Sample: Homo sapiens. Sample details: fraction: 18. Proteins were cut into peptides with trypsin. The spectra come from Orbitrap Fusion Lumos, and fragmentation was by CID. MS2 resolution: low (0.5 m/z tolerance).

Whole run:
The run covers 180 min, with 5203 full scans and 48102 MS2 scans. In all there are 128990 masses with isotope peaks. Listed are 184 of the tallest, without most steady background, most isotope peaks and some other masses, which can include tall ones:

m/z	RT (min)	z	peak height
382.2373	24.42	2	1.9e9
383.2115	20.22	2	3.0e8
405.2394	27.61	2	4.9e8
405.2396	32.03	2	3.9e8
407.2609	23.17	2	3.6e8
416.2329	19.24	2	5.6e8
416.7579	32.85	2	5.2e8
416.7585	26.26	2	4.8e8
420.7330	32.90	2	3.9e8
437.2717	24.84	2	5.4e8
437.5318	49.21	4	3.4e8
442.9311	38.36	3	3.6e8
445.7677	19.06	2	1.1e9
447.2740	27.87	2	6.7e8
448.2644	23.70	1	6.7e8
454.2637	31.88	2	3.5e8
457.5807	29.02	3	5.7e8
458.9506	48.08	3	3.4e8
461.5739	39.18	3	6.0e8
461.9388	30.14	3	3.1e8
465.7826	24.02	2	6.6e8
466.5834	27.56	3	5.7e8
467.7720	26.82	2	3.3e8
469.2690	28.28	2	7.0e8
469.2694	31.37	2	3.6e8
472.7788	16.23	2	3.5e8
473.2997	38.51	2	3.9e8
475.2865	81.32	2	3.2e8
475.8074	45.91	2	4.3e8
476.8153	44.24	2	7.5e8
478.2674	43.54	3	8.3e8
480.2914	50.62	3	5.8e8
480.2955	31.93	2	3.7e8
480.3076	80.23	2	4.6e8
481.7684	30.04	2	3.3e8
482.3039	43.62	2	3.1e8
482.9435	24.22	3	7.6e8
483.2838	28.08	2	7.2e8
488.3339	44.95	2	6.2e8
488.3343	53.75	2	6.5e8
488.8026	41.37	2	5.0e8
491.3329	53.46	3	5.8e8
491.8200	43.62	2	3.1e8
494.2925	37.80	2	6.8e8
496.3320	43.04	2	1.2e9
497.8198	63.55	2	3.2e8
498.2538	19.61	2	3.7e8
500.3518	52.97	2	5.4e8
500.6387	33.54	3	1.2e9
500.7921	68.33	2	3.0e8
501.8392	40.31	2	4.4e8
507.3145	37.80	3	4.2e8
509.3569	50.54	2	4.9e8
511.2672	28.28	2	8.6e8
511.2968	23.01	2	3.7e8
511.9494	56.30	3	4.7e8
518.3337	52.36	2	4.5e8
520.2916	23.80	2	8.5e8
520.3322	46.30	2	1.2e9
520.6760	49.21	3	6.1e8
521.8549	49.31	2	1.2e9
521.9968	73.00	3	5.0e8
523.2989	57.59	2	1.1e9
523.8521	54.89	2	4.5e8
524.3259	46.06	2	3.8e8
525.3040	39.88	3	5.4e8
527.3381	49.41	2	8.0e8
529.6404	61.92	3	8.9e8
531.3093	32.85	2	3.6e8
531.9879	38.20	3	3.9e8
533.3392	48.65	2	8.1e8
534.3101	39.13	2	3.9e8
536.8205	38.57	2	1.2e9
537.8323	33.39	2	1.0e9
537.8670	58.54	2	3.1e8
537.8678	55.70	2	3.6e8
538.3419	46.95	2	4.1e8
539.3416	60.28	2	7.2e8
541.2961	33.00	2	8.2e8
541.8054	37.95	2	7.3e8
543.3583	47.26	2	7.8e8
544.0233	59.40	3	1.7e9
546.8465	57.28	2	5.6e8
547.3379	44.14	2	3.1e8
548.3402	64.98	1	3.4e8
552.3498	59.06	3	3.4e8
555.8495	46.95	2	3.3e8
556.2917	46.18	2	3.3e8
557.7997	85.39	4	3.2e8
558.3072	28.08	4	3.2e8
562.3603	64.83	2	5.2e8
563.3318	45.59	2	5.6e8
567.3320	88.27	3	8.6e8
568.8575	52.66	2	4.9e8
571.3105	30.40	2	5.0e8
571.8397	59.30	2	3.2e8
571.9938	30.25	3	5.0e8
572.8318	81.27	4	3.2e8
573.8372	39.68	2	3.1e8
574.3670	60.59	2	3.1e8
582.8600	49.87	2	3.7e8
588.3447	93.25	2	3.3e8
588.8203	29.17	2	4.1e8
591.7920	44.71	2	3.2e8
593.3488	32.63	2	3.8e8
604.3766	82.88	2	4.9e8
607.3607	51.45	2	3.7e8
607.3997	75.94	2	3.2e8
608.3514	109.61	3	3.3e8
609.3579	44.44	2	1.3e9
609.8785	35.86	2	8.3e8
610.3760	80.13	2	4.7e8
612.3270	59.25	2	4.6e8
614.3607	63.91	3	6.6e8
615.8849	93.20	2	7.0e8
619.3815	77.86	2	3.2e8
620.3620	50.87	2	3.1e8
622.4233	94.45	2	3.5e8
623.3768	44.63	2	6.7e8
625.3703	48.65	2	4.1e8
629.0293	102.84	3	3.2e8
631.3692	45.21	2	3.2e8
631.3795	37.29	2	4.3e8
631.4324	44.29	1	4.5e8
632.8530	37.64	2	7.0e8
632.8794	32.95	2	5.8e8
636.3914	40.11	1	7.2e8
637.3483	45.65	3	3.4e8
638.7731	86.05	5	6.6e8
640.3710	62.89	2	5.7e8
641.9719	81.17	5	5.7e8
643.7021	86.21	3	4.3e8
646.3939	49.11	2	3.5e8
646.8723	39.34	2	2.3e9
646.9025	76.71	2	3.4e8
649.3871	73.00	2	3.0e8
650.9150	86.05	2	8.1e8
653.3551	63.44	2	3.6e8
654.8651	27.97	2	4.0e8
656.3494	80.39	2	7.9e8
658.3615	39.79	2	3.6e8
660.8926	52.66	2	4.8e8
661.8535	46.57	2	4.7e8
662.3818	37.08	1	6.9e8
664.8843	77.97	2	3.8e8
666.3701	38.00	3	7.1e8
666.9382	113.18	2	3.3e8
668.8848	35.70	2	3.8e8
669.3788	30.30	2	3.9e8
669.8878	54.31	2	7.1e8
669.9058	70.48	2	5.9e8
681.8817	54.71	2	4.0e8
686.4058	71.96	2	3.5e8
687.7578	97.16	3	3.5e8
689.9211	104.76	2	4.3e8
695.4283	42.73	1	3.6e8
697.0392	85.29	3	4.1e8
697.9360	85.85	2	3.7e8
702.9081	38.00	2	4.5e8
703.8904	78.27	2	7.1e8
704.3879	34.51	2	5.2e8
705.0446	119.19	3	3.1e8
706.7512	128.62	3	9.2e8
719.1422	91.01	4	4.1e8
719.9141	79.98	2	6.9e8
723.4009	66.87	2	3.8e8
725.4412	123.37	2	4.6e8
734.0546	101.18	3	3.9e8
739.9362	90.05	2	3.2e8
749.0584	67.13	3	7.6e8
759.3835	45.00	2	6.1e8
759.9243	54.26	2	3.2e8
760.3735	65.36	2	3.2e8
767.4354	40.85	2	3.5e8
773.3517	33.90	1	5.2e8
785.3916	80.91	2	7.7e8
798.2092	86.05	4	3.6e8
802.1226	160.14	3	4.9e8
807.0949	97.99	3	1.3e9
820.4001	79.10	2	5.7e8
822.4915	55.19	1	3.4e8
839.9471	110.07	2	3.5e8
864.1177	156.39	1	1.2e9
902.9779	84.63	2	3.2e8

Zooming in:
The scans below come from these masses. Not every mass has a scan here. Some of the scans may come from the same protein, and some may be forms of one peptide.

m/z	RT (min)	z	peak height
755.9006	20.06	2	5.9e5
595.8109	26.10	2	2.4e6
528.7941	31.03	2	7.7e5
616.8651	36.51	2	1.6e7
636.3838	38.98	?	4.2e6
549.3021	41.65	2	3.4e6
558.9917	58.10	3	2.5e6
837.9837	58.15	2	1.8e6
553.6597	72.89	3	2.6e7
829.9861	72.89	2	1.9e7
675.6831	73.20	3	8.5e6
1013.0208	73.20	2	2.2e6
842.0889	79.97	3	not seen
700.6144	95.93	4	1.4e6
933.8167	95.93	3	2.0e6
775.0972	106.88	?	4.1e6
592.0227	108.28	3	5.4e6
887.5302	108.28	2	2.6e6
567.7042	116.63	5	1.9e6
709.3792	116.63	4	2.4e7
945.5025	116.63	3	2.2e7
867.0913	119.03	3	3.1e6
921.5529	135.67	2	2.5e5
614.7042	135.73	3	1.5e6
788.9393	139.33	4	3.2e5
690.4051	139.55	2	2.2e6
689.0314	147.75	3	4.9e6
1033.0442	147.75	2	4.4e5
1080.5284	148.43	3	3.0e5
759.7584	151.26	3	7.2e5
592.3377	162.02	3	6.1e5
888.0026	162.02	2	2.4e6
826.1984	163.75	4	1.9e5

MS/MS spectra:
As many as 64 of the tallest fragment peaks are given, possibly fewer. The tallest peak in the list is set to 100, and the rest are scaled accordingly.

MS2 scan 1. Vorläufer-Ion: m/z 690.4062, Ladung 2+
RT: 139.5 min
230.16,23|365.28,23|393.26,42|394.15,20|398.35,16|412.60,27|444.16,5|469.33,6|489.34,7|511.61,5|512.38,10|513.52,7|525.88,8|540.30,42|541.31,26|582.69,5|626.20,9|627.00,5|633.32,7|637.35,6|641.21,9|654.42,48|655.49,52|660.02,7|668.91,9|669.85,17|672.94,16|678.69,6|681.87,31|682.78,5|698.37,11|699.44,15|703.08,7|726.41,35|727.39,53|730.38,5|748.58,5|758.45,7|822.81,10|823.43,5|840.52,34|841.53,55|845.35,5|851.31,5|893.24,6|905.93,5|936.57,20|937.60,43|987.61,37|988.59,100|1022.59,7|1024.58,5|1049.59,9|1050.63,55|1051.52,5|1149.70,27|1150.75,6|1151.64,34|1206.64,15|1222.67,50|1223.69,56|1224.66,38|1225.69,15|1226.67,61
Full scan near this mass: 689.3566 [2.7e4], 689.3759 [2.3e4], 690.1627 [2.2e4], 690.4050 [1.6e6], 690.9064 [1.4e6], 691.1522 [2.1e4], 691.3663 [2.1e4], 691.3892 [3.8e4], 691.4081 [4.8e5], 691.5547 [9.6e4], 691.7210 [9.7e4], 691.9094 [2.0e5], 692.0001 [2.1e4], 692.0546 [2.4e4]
Fragment annotation: y6 654.42, y7 +W 840.52, y8 +F 987.61, b1 +(tmt)-Y 393.26, b2 +F 540.30, b3 +W 726.41, b4 +P 823.43, b5 +L 936.57, b6 +L 1049.59, y6-NH3 637.35, a1 365.28, a2 512.38, a3 698.37
Plausible peptides: {"(tmt)-YFWPLLVGR": "99%"}
Protein: Leucine-rich PPR motif-containing protein, mitochondrial (LRPPRC, P42704)

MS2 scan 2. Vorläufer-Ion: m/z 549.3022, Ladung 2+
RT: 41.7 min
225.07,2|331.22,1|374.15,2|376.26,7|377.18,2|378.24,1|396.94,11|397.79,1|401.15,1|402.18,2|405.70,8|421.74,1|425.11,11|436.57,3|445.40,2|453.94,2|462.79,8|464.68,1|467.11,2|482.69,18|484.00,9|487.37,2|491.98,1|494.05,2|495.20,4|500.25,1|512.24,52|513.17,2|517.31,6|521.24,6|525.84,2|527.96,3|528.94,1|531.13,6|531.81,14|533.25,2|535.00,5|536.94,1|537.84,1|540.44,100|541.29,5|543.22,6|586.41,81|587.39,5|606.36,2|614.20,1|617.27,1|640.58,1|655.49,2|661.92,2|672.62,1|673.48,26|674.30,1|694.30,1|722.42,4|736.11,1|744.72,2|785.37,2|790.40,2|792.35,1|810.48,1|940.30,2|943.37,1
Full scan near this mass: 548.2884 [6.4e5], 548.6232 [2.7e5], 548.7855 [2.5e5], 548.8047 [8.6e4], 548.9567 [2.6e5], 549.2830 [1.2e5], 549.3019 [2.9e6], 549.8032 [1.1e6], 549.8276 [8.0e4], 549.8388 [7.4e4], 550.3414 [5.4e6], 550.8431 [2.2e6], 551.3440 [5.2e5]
Fragment annotation: y1 +K(tmt) 376.26, y3 +PL 586.41, y4 +S 673.48, y5^2 +H 405.70, y6^2 +N 462.79, b3 +(ac)-MNH 425.11, b4 +S 512.24, b6 +PL 722.42, y5-H2O^2 396.94, b4-H2O 494.05, b4-NH3 495.20, precursor-H2O^2 540.44, y1+i 377.18, b4+i 513.17, y3+i 587.39, y4+i 674.30
Plausible peptides: {"(ac)-MNHSPLK(tmt)": "99%"}
Protein: Plakophilin-1 (PKP1, Q13835)

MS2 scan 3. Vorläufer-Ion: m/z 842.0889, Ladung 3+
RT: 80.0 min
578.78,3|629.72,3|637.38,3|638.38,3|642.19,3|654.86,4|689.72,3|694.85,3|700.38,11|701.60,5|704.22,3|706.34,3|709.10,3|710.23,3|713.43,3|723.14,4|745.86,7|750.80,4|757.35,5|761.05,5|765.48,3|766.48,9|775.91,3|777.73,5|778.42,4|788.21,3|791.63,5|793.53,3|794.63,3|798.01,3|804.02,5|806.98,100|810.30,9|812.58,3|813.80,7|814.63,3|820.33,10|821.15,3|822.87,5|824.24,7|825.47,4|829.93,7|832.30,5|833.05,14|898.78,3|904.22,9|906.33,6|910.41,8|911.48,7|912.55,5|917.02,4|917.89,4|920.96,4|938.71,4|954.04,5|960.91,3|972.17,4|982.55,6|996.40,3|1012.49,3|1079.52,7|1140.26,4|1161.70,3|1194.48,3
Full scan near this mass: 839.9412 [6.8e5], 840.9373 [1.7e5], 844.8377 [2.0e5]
Fragment annotation: -
Plausible peptides: no confident match

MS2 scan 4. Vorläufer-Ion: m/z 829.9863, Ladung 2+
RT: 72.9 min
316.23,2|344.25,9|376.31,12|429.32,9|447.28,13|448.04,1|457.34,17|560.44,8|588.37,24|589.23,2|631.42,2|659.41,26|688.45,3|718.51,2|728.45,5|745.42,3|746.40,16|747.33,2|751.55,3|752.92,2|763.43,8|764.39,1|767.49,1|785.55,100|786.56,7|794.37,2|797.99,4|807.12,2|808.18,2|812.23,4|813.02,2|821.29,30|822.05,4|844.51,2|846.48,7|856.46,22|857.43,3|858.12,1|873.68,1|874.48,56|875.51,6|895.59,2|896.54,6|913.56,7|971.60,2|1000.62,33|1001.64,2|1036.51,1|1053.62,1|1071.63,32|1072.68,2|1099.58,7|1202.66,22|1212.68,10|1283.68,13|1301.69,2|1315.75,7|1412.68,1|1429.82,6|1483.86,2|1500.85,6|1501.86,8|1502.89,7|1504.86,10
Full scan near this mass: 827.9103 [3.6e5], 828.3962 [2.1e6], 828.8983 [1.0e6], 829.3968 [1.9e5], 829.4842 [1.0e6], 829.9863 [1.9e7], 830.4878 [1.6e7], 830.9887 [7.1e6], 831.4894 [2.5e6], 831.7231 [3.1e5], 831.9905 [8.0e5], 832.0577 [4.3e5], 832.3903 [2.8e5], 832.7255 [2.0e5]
Fragment annotation: y1 +K(tmt) 376.31, y2 +A 447.28, y3 +L 560.44, y4 +Q 688.45, y5 +P 785.55, y6 +Q 913.56, y7 +S 1000.62, y8 +A 1071.63, y9 +M 1202.66, y10 +L 1315.75, b1 +(tmt)-N 344.25, b2 +L 457.34, b3 +M 588.37, b4 +A 659.41, b5 +S 746.40, b6 +Q 874.48, b7 +P 971.60, b8 +Q 1099.58, b9 +L 1212.68, b10 +A 1283.68, y6-H2O 895.59, y6-NH3 896.54, y8-H2O 1053.62, b5-H2O 728.45, b6-H2O 856.46, a1 316.23, a4 631.42, a6 846.48, a2 or y2-H2O 429.32, precursor-H2O^2 821.29, b3+i 589.23, b5+i 747.33, y5+i 786.56, b6+i 875.51, y7+i 1001.64, y8+i 1072.68
Plausible peptides: {"(tmt)-NLMASQPQLAK(tmt)": "99%"}
Protein: Plakophilin-1 (PKP1, Q13835)

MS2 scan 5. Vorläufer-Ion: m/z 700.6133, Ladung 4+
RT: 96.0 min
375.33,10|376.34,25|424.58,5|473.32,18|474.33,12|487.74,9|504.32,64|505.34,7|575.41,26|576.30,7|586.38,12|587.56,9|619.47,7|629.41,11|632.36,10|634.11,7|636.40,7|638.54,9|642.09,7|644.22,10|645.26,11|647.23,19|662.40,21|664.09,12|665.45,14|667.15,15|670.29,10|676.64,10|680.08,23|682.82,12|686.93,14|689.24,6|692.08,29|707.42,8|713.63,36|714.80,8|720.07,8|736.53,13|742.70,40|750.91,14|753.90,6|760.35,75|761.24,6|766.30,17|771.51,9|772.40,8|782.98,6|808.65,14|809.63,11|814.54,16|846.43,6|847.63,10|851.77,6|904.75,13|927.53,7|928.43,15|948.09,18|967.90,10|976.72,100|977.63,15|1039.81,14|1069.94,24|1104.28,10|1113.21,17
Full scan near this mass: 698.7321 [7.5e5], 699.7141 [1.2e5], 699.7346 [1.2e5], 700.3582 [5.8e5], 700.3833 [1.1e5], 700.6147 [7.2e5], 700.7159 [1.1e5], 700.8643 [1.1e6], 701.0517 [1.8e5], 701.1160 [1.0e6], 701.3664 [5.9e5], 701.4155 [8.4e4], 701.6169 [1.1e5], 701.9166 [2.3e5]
Fragment annotation: y1 +K(tmt) 376.34, y2 +Q 504.32, y3 +A 575.41, y4 +S 662.40, y12^2 753.90, y17^3 808.65, b9^2 782.98, b10^2 +E 847.63, b11^2 +N 904.75, b12^2 +S 948.09, b13^2 +G 976.72, b15^2 +WS 1113.21, b3-NH3 814.54, b15-H2O^2 1104.28, y2+i 505.34, y3+i 576.30
Plausible peptides: {"(tmt)-M(ox)K(tmt)PWFEVGDENSGWSAQK(tmt)": "99%"}
Protein: General vesicular transport factor p115 (USO1, O60763)

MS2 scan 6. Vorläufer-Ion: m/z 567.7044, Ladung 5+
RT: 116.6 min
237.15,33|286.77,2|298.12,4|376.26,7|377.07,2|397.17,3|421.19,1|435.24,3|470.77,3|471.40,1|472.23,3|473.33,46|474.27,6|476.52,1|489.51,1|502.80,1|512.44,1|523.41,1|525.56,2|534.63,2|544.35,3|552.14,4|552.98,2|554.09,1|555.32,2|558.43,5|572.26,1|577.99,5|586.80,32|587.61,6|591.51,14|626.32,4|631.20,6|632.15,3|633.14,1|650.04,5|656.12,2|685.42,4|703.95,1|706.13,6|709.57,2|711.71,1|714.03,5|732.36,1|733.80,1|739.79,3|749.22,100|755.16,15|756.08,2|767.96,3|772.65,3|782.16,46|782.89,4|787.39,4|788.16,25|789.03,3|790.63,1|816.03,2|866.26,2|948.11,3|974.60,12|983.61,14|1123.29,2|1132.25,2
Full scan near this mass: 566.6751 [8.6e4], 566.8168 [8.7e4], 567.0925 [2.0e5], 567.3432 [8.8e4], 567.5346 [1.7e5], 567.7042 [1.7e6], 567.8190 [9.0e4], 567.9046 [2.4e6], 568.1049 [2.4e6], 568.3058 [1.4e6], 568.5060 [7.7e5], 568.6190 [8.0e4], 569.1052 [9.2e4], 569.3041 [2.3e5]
Fragment annotation: y1 +K(tmt) 376.26, y2 +P 473.33, y2^2 237.15, y5 +AEV 772.65, y6^2 +P 435.24, y19^3 755.16, b10^2 685.42, b11^2 +G 714.03, b13^2 +FG 816.03, b15^2 +TY 948.11, b16^2 +A 983.61, b16-H2O^2 974.60, a3 544.35, y19-H2O^3 or b5-NH3 749.22, y1+i 377.07, y2+i 474.27
Plausible peptides: {"(tmt)-LNDGHFM(ox)PVLGFGTYAPAEVPK(tmt)": "99%"}
Protein: Aldo-keto reductase family 1 member C2 (AKR1C2, P52895) (or a close relative)

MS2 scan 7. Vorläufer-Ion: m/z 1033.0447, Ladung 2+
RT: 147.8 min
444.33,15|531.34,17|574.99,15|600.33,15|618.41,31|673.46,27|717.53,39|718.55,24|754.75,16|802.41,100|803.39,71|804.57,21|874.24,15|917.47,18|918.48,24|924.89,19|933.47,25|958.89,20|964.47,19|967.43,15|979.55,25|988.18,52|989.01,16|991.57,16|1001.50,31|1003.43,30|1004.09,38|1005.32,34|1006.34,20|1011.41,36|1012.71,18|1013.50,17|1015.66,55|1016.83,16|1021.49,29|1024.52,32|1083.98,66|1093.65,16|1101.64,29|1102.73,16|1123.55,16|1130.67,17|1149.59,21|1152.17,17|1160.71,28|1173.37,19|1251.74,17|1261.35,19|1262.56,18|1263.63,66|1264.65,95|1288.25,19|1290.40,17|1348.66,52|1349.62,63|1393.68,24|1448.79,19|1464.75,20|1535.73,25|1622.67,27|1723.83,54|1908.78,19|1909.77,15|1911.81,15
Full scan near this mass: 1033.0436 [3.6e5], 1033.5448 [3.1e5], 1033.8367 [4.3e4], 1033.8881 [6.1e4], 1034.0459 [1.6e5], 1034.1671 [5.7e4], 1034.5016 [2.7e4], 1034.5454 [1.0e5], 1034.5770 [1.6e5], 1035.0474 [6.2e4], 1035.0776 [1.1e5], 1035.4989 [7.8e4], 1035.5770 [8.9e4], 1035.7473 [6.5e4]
Fragment annotation: y7 673.46, y8 +E 802.41, y9 +D 917.47, y11 +AL 1101.64, y13 +SC(cam) 1348.66, b2 +(tmt)-LT 444.33, b4 +SS 618.41, b5 +V 717.53, b7 +SC(cam) 964.47, b10 +ALD 1263.63, b4-H2O 600.33, b9-H2O 1130.67, y5 or b3 531.34, b5+i 718.55, y11+i 1102.73
Plausible peptides: {"(tmt)-LTSSVSC(cam)ALDEAAAALTR": "99%"}
Protein: Ankyrin repeat and KH domain-containing protein 1 (ANKHD1, Q8IWZ3) (or a close relative)

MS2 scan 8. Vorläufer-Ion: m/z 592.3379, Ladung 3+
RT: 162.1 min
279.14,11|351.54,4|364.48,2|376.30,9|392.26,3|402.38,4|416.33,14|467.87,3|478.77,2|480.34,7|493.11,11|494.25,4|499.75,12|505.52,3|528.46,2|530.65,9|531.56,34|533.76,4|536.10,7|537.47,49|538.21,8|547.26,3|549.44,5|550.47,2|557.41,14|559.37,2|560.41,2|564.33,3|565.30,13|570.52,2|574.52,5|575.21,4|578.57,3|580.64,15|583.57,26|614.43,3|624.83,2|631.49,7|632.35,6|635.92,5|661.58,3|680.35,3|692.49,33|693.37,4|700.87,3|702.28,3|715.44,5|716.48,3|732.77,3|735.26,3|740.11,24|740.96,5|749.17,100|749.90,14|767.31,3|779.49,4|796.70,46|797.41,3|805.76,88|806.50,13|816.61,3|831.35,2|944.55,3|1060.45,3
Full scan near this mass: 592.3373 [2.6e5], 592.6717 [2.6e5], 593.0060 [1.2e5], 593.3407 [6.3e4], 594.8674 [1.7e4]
Fragment annotation: y2 +LF 279.14, y3 +L 392.26, y6 +PIL 715.44, y7 +T 816.61, y8 +Q 944.55, b4 631.49, b5 +A 702.28, b6 +E 831.35, b6^2 416.33, b8 +QT 1060.45, b8^2 530.65, b11^2 +PIL 692.49, b12^2 +L 749.17, b13^2 +L 805.76, b12-H2O^2 740.11, b13-H2O^2 796.70
Plausible peptides: {"(tmt)-C(cam)GAIAEQTPILLLF": "90%"}
Protein: Leucine-rich PPR motif-containing protein, mitochondrial (LRPPRC, P42704)

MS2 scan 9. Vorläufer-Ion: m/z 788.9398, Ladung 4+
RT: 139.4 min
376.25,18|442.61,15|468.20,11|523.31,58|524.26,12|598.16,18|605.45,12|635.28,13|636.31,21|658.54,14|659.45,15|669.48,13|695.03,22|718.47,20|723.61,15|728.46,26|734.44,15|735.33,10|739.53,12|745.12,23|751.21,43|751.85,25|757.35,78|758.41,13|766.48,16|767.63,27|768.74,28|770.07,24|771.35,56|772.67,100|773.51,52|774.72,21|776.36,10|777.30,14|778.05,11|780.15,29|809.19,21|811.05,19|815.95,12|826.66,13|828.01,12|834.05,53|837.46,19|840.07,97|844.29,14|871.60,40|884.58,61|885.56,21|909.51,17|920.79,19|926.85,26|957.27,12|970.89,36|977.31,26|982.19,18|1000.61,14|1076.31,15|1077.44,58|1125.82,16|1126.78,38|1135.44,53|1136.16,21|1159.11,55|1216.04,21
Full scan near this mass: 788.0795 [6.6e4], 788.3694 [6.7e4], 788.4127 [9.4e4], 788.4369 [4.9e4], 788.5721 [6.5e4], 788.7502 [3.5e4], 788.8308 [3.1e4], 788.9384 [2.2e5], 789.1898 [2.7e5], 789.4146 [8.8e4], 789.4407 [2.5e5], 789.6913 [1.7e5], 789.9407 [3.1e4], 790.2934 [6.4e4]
Fragment annotation: y1 +K(tmt) 376.25, y2 +M(ox) 523.31, y3 +L 636.31, y4 +S 723.61, y5 +N 837.46, y6 +Y 1000.61, y10^2 844.29, y15^2 1135.44, y15^3 757.35, b4 658.54, b5 +L 771.35, b6 +I 884.58, b10^2 669.48, b13^2 +EK(tmt)E 977.31, b15^2 +EA 1077.44, b16^2 +Y 1159.11, b17^2 +N 1216.04, y2+i 524.26, b6+i 885.56
Plausible peptides: {"(tmt)-SVLELIPELNEK(tmt)EEAYNSLM(ox)K(tmt)": "99%"}
Protein: Leucine-rich PPR motif-containing protein, mitochondrial (LRPPRC, P42704)

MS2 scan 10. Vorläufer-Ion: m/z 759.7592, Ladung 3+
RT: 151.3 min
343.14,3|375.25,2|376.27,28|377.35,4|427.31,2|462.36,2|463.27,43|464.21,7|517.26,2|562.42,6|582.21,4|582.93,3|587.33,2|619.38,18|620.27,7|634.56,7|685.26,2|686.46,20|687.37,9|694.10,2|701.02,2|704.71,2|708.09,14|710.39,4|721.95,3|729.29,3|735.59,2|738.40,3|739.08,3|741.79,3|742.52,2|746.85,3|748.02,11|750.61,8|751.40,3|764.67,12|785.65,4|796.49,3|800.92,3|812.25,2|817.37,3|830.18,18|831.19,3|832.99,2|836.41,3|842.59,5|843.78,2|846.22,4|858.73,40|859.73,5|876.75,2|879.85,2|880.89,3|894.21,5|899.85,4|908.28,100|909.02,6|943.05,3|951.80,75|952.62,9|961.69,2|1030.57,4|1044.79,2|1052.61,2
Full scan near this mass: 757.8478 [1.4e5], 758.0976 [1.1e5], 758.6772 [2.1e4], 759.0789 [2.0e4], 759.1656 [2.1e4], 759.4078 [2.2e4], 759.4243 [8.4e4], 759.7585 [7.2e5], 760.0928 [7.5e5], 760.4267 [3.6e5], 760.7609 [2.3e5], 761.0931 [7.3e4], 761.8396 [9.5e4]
Fragment annotation: y1 +K(tmt) 376.27, y2 +S 463.27, y3 +V 562.42, y4 +G 619.38, y5 +M 750.61, y11^2 748.02, y12^2 +P 796.49, b4 686.46, b10^2 708.09, b11^2 +I 764.67, b12^2 +M 830.18, b13^2 +G 858.73, b14^2 +V 908.28, b15^2 +S 951.80, y1+i 377.35, y2+i 464.21, y4+i 620.27, b4+i 687.37
Plausible peptides: {"(tmt)-LPFVPPEEEFIMGVSK(tmt)": "99%"}
Protein: Integrin beta-1-binding protein 1 (ITGB1BP1, O14713)

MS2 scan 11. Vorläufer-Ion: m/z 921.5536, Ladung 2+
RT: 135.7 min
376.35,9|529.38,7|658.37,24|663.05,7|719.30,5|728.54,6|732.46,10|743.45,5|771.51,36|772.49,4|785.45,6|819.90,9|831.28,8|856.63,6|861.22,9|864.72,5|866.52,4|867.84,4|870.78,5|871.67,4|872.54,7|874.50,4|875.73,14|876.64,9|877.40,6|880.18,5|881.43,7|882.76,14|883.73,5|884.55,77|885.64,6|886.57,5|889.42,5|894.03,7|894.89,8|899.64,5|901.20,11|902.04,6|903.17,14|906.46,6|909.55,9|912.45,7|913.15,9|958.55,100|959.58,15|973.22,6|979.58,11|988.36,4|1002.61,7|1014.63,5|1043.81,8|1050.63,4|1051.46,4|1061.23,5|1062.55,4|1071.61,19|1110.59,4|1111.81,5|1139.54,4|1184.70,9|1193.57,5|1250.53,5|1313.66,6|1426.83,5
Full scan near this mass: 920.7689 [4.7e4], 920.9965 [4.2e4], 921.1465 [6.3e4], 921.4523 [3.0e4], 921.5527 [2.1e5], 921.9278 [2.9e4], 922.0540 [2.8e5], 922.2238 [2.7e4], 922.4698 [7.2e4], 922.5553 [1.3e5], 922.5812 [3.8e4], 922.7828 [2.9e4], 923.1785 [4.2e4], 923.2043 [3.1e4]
Compared with scan 9, this peptide measures about 1310.64 Da lighter. Recurring here: scan 9's b4, b5, b6 and y1.
Fragment annotation: y1 +K(tmt) 376.35, y4 +LNE 732.46, y6 +PE 958.55, y7 +I 1071.61, y8 +L 1184.70, y9 +E 1313.66, y10 +L 1426.83, b3 +(tmt)-SVL 529.38, b4 +E 658.37, b5 +L 771.51, b6 +I 884.55, b8 +PE 1110.59, b6-H2O 866.52, a5 743.45, b5+i 772.49, b6+i 885.64, y6+i 959.58
Plausible peptides: {"(tmt)-SVLELIPELNEK(tmt)": "99%"}
Protein: Leucine-rich PPR motif-containing protein, mitochondrial (LRPPRC, P42704)

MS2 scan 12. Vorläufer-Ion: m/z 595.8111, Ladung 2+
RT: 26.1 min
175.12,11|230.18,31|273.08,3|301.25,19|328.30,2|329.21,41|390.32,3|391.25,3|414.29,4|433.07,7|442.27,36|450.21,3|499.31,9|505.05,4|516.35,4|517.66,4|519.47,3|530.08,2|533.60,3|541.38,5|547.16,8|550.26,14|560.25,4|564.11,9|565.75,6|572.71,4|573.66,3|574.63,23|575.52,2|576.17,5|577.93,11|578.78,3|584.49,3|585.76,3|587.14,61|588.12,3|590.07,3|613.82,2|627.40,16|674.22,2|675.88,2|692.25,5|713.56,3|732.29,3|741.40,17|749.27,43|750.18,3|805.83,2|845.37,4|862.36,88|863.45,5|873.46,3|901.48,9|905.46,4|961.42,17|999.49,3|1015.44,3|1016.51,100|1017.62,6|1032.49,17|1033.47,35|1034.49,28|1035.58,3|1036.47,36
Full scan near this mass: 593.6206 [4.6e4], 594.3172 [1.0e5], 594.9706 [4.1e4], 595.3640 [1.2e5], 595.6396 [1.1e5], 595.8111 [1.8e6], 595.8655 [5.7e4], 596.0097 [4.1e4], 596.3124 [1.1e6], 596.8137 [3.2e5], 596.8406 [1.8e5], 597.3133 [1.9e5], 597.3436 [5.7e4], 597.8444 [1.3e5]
Fragment annotation: y1 +R 175.12, y3 +C(cam)D 450.21, y4 +N 564.11, y5 +Q 692.25, y6 +G 749.27, y7 +I 862.36, b1 +(tmt)-V 329.21, b2 +I 442.27, b3 +G 499.31, b4 +Q 627.40, b5 +N 741.40, b6 +C(cam) 901.48, b7 +D 1016.51, y2-NH3 273.08, y3-NH3 433.07, y4-NH3 547.16, y5-H2O 674.22, y6-NH3 732.29, y7-NH3 845.37, b7-NH3 999.49, a1 301.25, a2 414.29, a6 873.46, precursor-H2O^2 587.14, y6+i 750.18, y7+i 863.45, b7+i 1017.62
Plausible peptides: {"(tmt)-VIGQNC(cam)DR": "99%"}
Protein: Laminin subunit beta-1 (LAMB1, P07942)

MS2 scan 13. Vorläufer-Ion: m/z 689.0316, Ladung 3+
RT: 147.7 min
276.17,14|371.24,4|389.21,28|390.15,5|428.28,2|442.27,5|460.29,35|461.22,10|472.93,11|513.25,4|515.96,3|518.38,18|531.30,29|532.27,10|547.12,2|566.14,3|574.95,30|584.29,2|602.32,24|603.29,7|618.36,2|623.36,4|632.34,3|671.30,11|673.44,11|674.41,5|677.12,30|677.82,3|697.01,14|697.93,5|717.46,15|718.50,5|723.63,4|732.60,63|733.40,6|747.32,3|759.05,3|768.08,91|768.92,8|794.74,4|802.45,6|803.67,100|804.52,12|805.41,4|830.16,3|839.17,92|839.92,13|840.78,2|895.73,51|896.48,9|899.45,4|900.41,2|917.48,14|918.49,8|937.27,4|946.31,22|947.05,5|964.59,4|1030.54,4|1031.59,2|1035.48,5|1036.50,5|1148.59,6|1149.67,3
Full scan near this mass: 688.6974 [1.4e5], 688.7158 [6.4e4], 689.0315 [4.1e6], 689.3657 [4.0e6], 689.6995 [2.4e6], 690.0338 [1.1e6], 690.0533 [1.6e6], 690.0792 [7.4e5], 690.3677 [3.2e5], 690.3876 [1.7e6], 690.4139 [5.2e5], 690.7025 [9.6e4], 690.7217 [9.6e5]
Same neutral mass as scan 7, in a different charge state and at about the same time. Recurring here: that scan's b4, b5, b7, y7, y8 and y9.
Fragment annotation: y2 +TR 276.17, y3 +L 389.21, y4 +A 460.29, y6 +AA 602.32, y7 +A 673.44, y8 +E 802.45, y9 +D 917.48, y10 +L 1030.54, y10^2 515.96, b4 618.36, b5 +V 717.46, b7 +SC(cam) 964.59, b8 +A 1035.48, b8^2 518.38, b9 +L 1148.59, b9^2 574.95, b10^2 +D 632.34, b11^2 +E 697.01, b12^2 +A 732.60, b14^2 +AA 803.67, b15^2 +A 839.17, b16^2 +L 895.73, b17^2 +T 946.31, y3-H2O 371.24, y4-H2O 442.27, y9-H2O 899.45, y5 or b3 531.30, b13^2 or y15^2 768.08, y3+i 390.15, y4+i 461.22, y6+i 603.29, y7+i 674.41, b5+i 718.50, y9+i 918.49, y10+i 1031.59, b9+i 1149.67
Plausible peptides: {"(tmt)-LTSSVSC(cam)ALDEAAAALTR": "99%"}
Protein: Ankyrin repeat and KH domain-containing protein 1 (ANKHD1, Q8IWZ3) (or a close relative)

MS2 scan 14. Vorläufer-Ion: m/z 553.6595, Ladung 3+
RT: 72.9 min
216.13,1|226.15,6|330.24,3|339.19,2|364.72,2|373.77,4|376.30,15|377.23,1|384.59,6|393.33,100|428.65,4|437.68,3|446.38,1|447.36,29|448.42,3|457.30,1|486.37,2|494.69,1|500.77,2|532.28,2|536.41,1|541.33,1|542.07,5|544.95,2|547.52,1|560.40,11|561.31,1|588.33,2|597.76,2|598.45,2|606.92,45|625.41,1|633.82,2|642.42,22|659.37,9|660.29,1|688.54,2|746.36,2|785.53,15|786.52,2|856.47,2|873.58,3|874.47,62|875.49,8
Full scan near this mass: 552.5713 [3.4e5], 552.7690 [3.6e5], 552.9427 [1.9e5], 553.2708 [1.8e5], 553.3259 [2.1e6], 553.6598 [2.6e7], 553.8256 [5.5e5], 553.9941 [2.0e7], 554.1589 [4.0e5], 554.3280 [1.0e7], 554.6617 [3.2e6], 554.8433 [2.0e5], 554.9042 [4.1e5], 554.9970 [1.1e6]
Same neutral mass as scan 4, in a different charge state and at about the same time. The peaks in common include that scan's b3, b4, b6, y1, y2, y3 and y5.
Fragment annotation: y1 +K(tmt) 376.30, y2 +A 447.36, y3 +L 560.40, y5 +PQ 785.53, y5^2 393.33, b3 +(tmt)-NLM 588.33, b4 +A 659.37, b4^2 330.24, b5^2 +S 373.77, b6 +Q 874.47, b6^2 437.68, b9^2 +PQL 606.92, b5-H2O^2 364.72, b6-H2O^2 428.65, b10^2 or b4-NH3 642.42, y1+i 377.23, y2+i 448.42, y3+i 561.31, b4+i 660.29, y5+i 786.52, b6+i 875.49
Plausible peptides: {"(tmt)-NLMASQPQLAK(tmt)": "99%"}
Protein: Plakophilin-1 (PKP1, Q13835)

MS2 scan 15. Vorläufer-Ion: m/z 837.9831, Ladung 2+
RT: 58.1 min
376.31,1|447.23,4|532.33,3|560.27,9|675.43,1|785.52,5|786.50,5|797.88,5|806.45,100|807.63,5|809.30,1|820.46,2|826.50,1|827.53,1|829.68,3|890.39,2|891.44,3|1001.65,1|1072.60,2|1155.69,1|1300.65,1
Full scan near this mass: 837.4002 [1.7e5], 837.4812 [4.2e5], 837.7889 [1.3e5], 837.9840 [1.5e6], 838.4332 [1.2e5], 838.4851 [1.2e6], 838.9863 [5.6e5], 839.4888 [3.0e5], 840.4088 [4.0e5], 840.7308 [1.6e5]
Relative to scan 4, the neutral mass is about 15.99 Da heavier. Recurring here: that scan's y1, y2, y3 and y5. Shifted by that mass: scan 4's b4 to 675.43, b6 to 890.39.
Fragment annotation: y1 +K(tmt) 376.31, y2 +A 447.23, y3 +L 560.27, y5 +PQ 785.52, b4 675.43, b6 +SQ 890.39
Plausible peptides: {"(tmt)-NLM(ox)ASQPQLAK(tmt)": "90%"}
Protein: Plakophilin-1 (PKP1, Q13835)

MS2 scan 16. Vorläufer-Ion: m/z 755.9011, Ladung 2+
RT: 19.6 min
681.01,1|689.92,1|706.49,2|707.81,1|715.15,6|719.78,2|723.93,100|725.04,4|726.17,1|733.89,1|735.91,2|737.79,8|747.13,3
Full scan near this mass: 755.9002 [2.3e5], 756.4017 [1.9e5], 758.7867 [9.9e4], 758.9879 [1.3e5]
Fragment annotation: precursor-H2O^2 747.13
Plausible peptides: {"(tmt)-M(ox)ENGQSTAAK(tmt)": "60%"}
Protein: Poly(U)-binding-splicing factor PUF60 (PUF60, Q9UHX1), if the peptide is right

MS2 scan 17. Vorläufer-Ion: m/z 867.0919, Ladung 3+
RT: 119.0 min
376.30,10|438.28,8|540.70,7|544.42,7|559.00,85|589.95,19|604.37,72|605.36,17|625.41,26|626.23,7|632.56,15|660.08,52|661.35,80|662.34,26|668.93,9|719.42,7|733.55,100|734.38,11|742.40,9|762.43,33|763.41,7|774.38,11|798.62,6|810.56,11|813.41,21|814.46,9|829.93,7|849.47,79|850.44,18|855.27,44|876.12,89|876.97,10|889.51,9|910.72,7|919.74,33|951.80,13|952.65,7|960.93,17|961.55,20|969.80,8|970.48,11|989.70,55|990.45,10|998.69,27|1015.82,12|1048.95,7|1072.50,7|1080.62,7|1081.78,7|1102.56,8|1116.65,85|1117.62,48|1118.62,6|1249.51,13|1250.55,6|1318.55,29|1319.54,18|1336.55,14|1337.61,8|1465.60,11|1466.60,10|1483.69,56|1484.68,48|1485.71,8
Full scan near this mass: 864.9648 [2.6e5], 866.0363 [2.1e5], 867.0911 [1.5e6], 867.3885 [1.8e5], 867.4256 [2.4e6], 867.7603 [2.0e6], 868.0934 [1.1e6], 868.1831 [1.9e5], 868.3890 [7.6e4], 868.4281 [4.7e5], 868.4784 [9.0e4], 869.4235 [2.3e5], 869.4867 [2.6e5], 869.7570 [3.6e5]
Fragment annotation: y1 +K(tmt) 376.30, y3 +PM 604.37, y4 +G 661.35, y5 +T 762.43, y6 +S 849.47, y9 +PGI 1116.65, y9^2 559.00, y10^2 +F 632.56, b4 774.38, b5 +D 889.51, b7^2 +C(cam)E 589.95, b8 +A 1249.51, b8^2 625.41, b9 +S 1336.55, b9^2 668.93, b10 +F 1483.69, b10^2 742.40, b13^2 +PGI 876.12, b14^2 +S 919.74, b15^2 +T 969.80, b16^2 +G 998.69, b9-H2O 1318.55, b9-H2O^2 660.08, b10-H2O 1465.60, b10-H2O^2 733.55, b12-H2O^2 810.56, b15-H2O^2 960.93, b16-H2O^2 989.70, y3+i 605.36, y4+i 662.34, y5+i 763.41, y6+i 850.44, y9+i 1117.62, b8+i 1250.55, b9-H2O+i 1319.54, b9+i 1337.61, b10-H2O+i 1466.60, b10+i 1484.68
Plausible peptides: {"(tmt)-YFAYDC(cam)EASFPGISTGPMK(tmt)": "99%"}
Protein: Laminin subunit beta-1 (LAMB1, P07942)

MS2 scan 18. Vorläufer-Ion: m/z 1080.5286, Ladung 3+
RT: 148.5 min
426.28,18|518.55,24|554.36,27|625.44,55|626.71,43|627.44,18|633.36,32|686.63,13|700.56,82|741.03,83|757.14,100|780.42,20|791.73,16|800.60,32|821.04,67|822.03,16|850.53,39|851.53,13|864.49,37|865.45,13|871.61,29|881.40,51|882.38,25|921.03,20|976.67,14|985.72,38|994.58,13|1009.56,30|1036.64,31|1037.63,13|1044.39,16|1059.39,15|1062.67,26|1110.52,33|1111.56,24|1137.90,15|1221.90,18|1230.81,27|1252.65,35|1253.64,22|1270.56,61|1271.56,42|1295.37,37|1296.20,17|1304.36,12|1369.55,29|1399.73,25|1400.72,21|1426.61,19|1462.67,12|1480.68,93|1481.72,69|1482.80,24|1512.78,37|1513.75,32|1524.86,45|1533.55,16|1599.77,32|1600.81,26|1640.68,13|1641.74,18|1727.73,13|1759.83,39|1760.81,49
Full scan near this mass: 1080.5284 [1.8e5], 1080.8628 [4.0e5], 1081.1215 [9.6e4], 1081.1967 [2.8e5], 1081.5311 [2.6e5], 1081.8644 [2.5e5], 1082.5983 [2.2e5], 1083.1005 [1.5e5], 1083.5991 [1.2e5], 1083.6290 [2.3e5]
Fragment annotation: y5 633.36, y6 +F 780.42, y7 +T 881.40, y8 +Q 1009.56, y9 +T 1110.52, y10 +C(cam) 1270.56, y12 +PI 1480.68, y12^2 741.03, y13 +C(cam) 1640.68, y13^2 821.04, y14 +S 1727.73, y14^2 864.49, y15^2 +L 921.03, y16^2 +F 994.58, b2 +(tmt)-PV 426.28, b3 +Q 554.36, b4 +A 625.44, b6 +PQ 850.53, b7 +W 1036.64, b9 +TD 1252.65, b10 +F 1399.73, b11 +L 1512.78, b12 +S 1599.77, b12^2 800.60, b13 +C(cam) 1759.83, b15^2 +PI 985.72, b19^2 1230.81, b20^2 +F 1304.36, b22^2 +DE 1426.61, b24^2 +TI 1533.55, y12-H2O 1462.67, b13-H2O^2 871.61, b15-H2O^2 976.67, b20-H2O^2 1295.37, b6+i 851.53, y7+i 882.38, b7+i 1037.63, y9+i 1111.56, b9+i 1253.64, y10+i 1271.56, b10+i 1400.72, y12+i 1481.72, b11+i 1513.75, b12+i 1600.81, b13+i 1760.81
Plausible peptides: {"(tmt)-PVQAPQWTDFLSC(cam)PIC(cam)TQTFDETIR": "99%"}
Protein: Roquin-1 (RC3H1, Q5TC82)

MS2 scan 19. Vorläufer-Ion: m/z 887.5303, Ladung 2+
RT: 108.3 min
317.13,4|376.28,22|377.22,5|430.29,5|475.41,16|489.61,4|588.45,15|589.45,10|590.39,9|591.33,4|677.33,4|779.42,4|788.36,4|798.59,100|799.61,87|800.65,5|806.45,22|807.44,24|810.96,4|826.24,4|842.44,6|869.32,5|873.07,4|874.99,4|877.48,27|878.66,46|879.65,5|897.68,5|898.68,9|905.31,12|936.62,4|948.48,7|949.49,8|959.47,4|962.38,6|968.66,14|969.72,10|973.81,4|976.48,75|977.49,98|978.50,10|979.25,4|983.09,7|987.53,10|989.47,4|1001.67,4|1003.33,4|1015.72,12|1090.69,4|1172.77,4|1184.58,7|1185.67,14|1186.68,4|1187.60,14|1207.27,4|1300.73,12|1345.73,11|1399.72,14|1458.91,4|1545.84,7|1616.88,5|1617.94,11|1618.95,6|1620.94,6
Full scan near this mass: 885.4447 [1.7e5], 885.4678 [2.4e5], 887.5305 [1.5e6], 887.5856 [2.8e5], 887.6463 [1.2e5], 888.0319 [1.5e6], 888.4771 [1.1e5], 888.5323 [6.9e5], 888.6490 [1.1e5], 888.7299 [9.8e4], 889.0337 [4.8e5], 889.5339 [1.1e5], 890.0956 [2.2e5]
Fragment annotation: y1 +K(tmt) 376.28, y2 +V 475.41, y3 +L 588.45, y5 +PL 798.59, y6 +V 897.68, y7 +A 968.66, b1 +(tmt)-S 317.13, b2 +L 430.29, b3 +C(cam) 590.39, b4 +S 677.33, b5 +E 806.45, b6 +A 877.48, b7 +V 976.48, b9 +PL 1186.68, b5-H2O 788.36, b7-NH3 959.47, a7 948.48, precursor-H2O^2 878.66, y1+i 377.22, y7+i 969.72
Plausible peptides: {"(tmt)-SLC(cam)SEAVPLLVK(tmt)": "99%"}
Protein: Ran-binding protein 6 (RANBP6, O60518)

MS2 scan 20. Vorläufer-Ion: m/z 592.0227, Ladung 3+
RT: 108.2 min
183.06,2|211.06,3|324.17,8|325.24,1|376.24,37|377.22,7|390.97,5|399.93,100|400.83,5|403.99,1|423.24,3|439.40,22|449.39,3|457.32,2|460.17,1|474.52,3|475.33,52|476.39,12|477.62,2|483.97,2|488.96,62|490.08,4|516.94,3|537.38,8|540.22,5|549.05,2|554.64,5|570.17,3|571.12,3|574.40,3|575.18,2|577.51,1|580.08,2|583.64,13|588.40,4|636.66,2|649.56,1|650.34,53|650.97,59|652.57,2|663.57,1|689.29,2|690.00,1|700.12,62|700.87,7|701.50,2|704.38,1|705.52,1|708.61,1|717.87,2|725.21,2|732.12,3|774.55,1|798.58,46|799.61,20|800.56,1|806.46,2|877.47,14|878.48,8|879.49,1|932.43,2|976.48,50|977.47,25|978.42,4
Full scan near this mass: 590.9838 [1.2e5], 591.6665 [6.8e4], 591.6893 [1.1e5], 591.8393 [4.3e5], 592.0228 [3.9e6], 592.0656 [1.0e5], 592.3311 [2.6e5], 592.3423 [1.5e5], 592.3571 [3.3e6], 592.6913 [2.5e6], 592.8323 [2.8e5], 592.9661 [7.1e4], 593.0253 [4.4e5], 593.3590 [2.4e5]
The same neutral mass as scan 19, at another charge and at about the same time. The peaks in common include that scan's b6, b7, y1, y2, y3 and y5.
Fragment annotation: y1 +K(tmt) 376.24, y2 +V 475.33, y3 +L 588.40, y4 +L 701.50, y5 +P 798.58, y5^2 399.93, y6^2 +V 449.39, b6 877.47, b6^2 439.40, b7 +V 976.48, b7^2 488.96, b8^2 +P 537.38, b10^2 +LL 650.34, b11^2 +V 700.12, y1+i 377.22, y2+i 476.39, y5+i 799.61, b6+i 878.48, b7+i 977.47
Plausible peptides: {"(tmt)-SLC(cam)SEAVPLLVK(tmt)": "99%"}
Protein: Ran-binding protein 6 (RANBP6, O60518)

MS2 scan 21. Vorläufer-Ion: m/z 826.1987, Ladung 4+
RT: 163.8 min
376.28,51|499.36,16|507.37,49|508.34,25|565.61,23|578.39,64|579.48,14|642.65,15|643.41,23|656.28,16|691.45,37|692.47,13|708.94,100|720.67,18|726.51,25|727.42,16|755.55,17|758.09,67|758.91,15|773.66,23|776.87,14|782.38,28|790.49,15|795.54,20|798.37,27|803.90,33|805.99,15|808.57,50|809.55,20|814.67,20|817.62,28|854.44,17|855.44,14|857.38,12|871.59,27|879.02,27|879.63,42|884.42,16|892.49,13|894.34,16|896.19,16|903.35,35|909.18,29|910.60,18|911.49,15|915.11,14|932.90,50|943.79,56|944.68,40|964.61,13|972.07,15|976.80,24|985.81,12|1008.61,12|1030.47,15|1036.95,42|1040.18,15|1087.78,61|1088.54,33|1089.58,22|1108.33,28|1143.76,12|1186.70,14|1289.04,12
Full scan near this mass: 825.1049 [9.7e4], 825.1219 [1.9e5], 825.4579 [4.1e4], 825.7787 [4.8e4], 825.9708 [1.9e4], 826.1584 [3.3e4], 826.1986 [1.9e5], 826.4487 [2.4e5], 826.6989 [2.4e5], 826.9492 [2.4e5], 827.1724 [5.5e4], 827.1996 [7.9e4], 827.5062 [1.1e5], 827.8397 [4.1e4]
Fragment annotation: y1 +K(tmt) 376.28, y2 +M 507.37, y3 +A 578.39, y4 +I 691.45, y8^2 565.61, y12^2 773.66, b5 726.51, b12^2 758.09, b14^2 +EL 879.02, b16^2 +EG 972.07, b17^2 +E 1036.95, b15^2 or y15^2 943.79, y3+i 579.48, y4+i 692.47
Plausible peptides: {"(tmt)-ALQIAMC(cam)APVMVELEGETDPLLIAMK(tmt)": "90%"}
Protein: DNA-directed RNA polymerases I, II, and III subunit RPABC2 (POLR2F, P61218)

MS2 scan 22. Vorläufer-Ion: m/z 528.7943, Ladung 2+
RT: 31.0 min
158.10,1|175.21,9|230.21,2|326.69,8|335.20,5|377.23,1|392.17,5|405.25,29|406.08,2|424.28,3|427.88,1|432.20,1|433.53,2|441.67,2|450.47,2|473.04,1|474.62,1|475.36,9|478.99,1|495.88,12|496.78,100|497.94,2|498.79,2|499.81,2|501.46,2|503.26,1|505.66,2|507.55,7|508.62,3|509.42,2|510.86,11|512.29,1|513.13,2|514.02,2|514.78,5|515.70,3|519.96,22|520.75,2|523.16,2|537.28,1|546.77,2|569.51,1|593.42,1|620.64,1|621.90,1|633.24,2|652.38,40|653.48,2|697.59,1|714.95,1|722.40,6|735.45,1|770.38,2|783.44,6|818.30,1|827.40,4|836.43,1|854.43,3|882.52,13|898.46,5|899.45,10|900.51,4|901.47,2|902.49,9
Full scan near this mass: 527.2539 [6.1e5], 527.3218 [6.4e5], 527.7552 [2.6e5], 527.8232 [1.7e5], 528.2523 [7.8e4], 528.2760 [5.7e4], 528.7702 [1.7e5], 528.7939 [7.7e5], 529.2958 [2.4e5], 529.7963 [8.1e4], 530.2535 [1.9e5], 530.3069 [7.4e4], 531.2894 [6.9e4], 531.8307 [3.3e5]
Fragment annotation: y1 +R 175.21, y3 +MV 405.25, b2 +(tmt)-GH 424.28, b4 +LD 652.38, b5 +M 783.44, b6 +V 882.52, precursor-H2O^2 519.96, y3+i 406.08, b4+i 653.48
Plausible peptides: {"(tmt)-GHLDMVR": "99%"}
Protein: Ankyrin repeat and KH domain-containing protein 1 (ANKHD1, Q8IWZ3)

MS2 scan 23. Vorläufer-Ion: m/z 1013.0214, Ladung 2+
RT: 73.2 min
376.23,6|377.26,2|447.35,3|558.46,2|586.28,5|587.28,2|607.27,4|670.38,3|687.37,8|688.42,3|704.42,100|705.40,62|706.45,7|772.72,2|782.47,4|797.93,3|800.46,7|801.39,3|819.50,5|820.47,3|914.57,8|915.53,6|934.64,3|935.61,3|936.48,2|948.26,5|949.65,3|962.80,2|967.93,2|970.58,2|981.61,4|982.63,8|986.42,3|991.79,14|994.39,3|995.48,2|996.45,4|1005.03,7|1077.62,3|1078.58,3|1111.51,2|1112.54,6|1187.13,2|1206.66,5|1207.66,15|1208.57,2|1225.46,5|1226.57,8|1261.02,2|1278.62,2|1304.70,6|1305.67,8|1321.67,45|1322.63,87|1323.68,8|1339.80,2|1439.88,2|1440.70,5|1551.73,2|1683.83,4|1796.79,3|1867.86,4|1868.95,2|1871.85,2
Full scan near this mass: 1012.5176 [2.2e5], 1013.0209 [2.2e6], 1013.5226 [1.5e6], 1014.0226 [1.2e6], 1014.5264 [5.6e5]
Fragment annotation: y1 +K(tmt) 376.23, y2 +A 447.35, y3 +C(cam) 607.27, y4 +P 704.42, y5 +D 819.50, y7 +YE 1111.51, y8 +N 1225.46, b3 +(tmt)-INE 586.28, b4 +T 687.37, b5 +I 800.46, b6 +N 914.57, b7 +Y 1077.62, b8 +E 1206.66, b9 +D 1321.67, y8-H2O 1207.66, y11-NH3 1551.73, b4-NH3 670.38, b5-H2O 782.47, b9-NH3 1304.70, a3 558.46, y1+i 377.26, b3+i 587.28, b4+i 688.42, y5+i 820.47
Plausible peptides: {"(tmt)-INETINYEDPC(cam)AK(tmt)": "99%"}
Protein: Ran-binding protein 6 (RANBP6, O60518)

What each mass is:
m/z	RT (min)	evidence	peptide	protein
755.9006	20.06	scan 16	(tmt)-M(ox)ENGQSTAAK(tmt) (uncertain)	PUF60, if the peptide is right
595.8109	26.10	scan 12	(tmt)-VIGQNC(cam)DR	LAMB1
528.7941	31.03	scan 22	(tmt)-GHLDMVR	ANKHD1
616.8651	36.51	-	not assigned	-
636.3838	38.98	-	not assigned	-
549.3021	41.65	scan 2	(ac)-MNHSPLK(tmt)	PKP1
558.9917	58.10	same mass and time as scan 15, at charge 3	(tmt)-NLM(ox)ASQPQLAK(tmt)	PKP1
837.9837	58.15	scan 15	(tmt)-NLM(ox)ASQPQLAK(tmt)	PKP1
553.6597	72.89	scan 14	(tmt)-NLMASQPQLAK(tmt)	PKP1
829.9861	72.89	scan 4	(tmt)-NLMASQPQLAK(tmt)	PKP1
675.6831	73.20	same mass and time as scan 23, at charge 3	(tmt)-INETINYEDPC(cam)AK(tmt)	RANBP6
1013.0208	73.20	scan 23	(tmt)-INETINYEDPC(cam)AK(tmt)	RANBP6
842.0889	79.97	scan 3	not assigned	-
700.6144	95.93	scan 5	(tmt)-M(ox)K(tmt)PWFEVGDENSGWSAQK(tmt)	USO1
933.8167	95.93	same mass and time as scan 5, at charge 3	(tmt)-M(ox)K(tmt)PWFEVGDENSGWSAQK(tmt)	USO1
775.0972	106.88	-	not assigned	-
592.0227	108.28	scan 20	(tmt)-SLC(cam)SEAVPLLVK(tmt)	RANBP6
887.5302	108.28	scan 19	(tmt)-SLC(cam)SEAVPLLVK(tmt)	RANBP6
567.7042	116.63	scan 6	(tmt)-LNDGHFM(ox)PVLGFGTYAPAEVPK(tmt)	AKR1C2 (or a close relative)
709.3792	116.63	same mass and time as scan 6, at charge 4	(tmt)-LNDGHFM(ox)PVLGFGTYAPAEVPK(tmt)	AKR1C2 (or a close relative)
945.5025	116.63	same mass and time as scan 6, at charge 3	(tmt)-LNDGHFM(ox)PVLGFGTYAPAEVPK(tmt)	AKR1C2 (or a close relative)
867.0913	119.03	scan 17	(tmt)-YFAYDC(cam)EASFPGISTGPMK(tmt)	LAMB1
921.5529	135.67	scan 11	(tmt)-SVLELIPELNEK(tmt)	LRPPRC
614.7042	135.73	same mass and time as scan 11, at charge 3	(tmt)-SVLELIPELNEK(tmt)	LRPPRC
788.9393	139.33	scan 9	(tmt)-SVLELIPELNEK(tmt)EEAYNSLM(ox)K(tmt)	LRPPRC
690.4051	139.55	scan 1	(tmt)-YFWPLLVGR	LRPPRC
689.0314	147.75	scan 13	(tmt)-LTSSVSC(cam)ALDEAAAALTR	ANKHD1 (or a close relative)
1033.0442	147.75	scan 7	(tmt)-LTSSVSC(cam)ALDEAAAALTR	ANKHD1 (or a close relative)
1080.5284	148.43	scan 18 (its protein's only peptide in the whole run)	(tmt)-PVQAPQWTDFLSC(cam)PIC(cam)TQTFDETIR	RC3H1 (rests on one peptide)
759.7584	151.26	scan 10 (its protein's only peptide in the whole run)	(tmt)-LPFVPPEEEFIMGVSK(tmt)	ITGB1BP1 (rests on one peptide)
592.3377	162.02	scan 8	(tmt)-C(cam)GAIAEQTPILLLF	LRPPRC
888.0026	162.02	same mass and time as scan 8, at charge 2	(tmt)-C(cam)GAIAEQTPILLLF	LRPPRC
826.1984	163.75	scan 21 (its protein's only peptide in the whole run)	(tmt)-ALQIAMC(cam)APVMVELEGETDPLLIAMK(tmt)	POLR2F (rests on one peptide)

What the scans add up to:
- Scans 1, 8, 9 and 11: 4 peptides of Leucine-rich PPR motif-containing protein, mitochondrial (LRPPRC, P42704). These scans cover residues 441-449, 1277-1290 and 1306-1326 of its 1394 residues.
- Scans 2, 4, 14 and 15: 2 peptides of Plakophilin-1 (PKP1, Q13835). These scans cover residues 1-7 and 667-677 of its 747 residues.
- Scans 7, 13 and 22: 2 peptides of Ankyrin repeat and KH domain-containing protein 1 (ANKHD1, Q8IWZ3). These scans cover residues 175-192 and 383-389 of its 2542 residues. 1 of the peptides could also come from a close relative.
- Scans 12 and 17: 2 peptides of Laminin subunit beta-1 (LAMB1, P07942). These scans cover residues 165-183 and 1060-1067 of its 1786 residues.
- Scans 19, 20 and 23: 2 peptides of Ran-binding protein 6 (RANBP6, O60518). These scans cover residues 950-961 and 1055-1067 of its 1105 residues.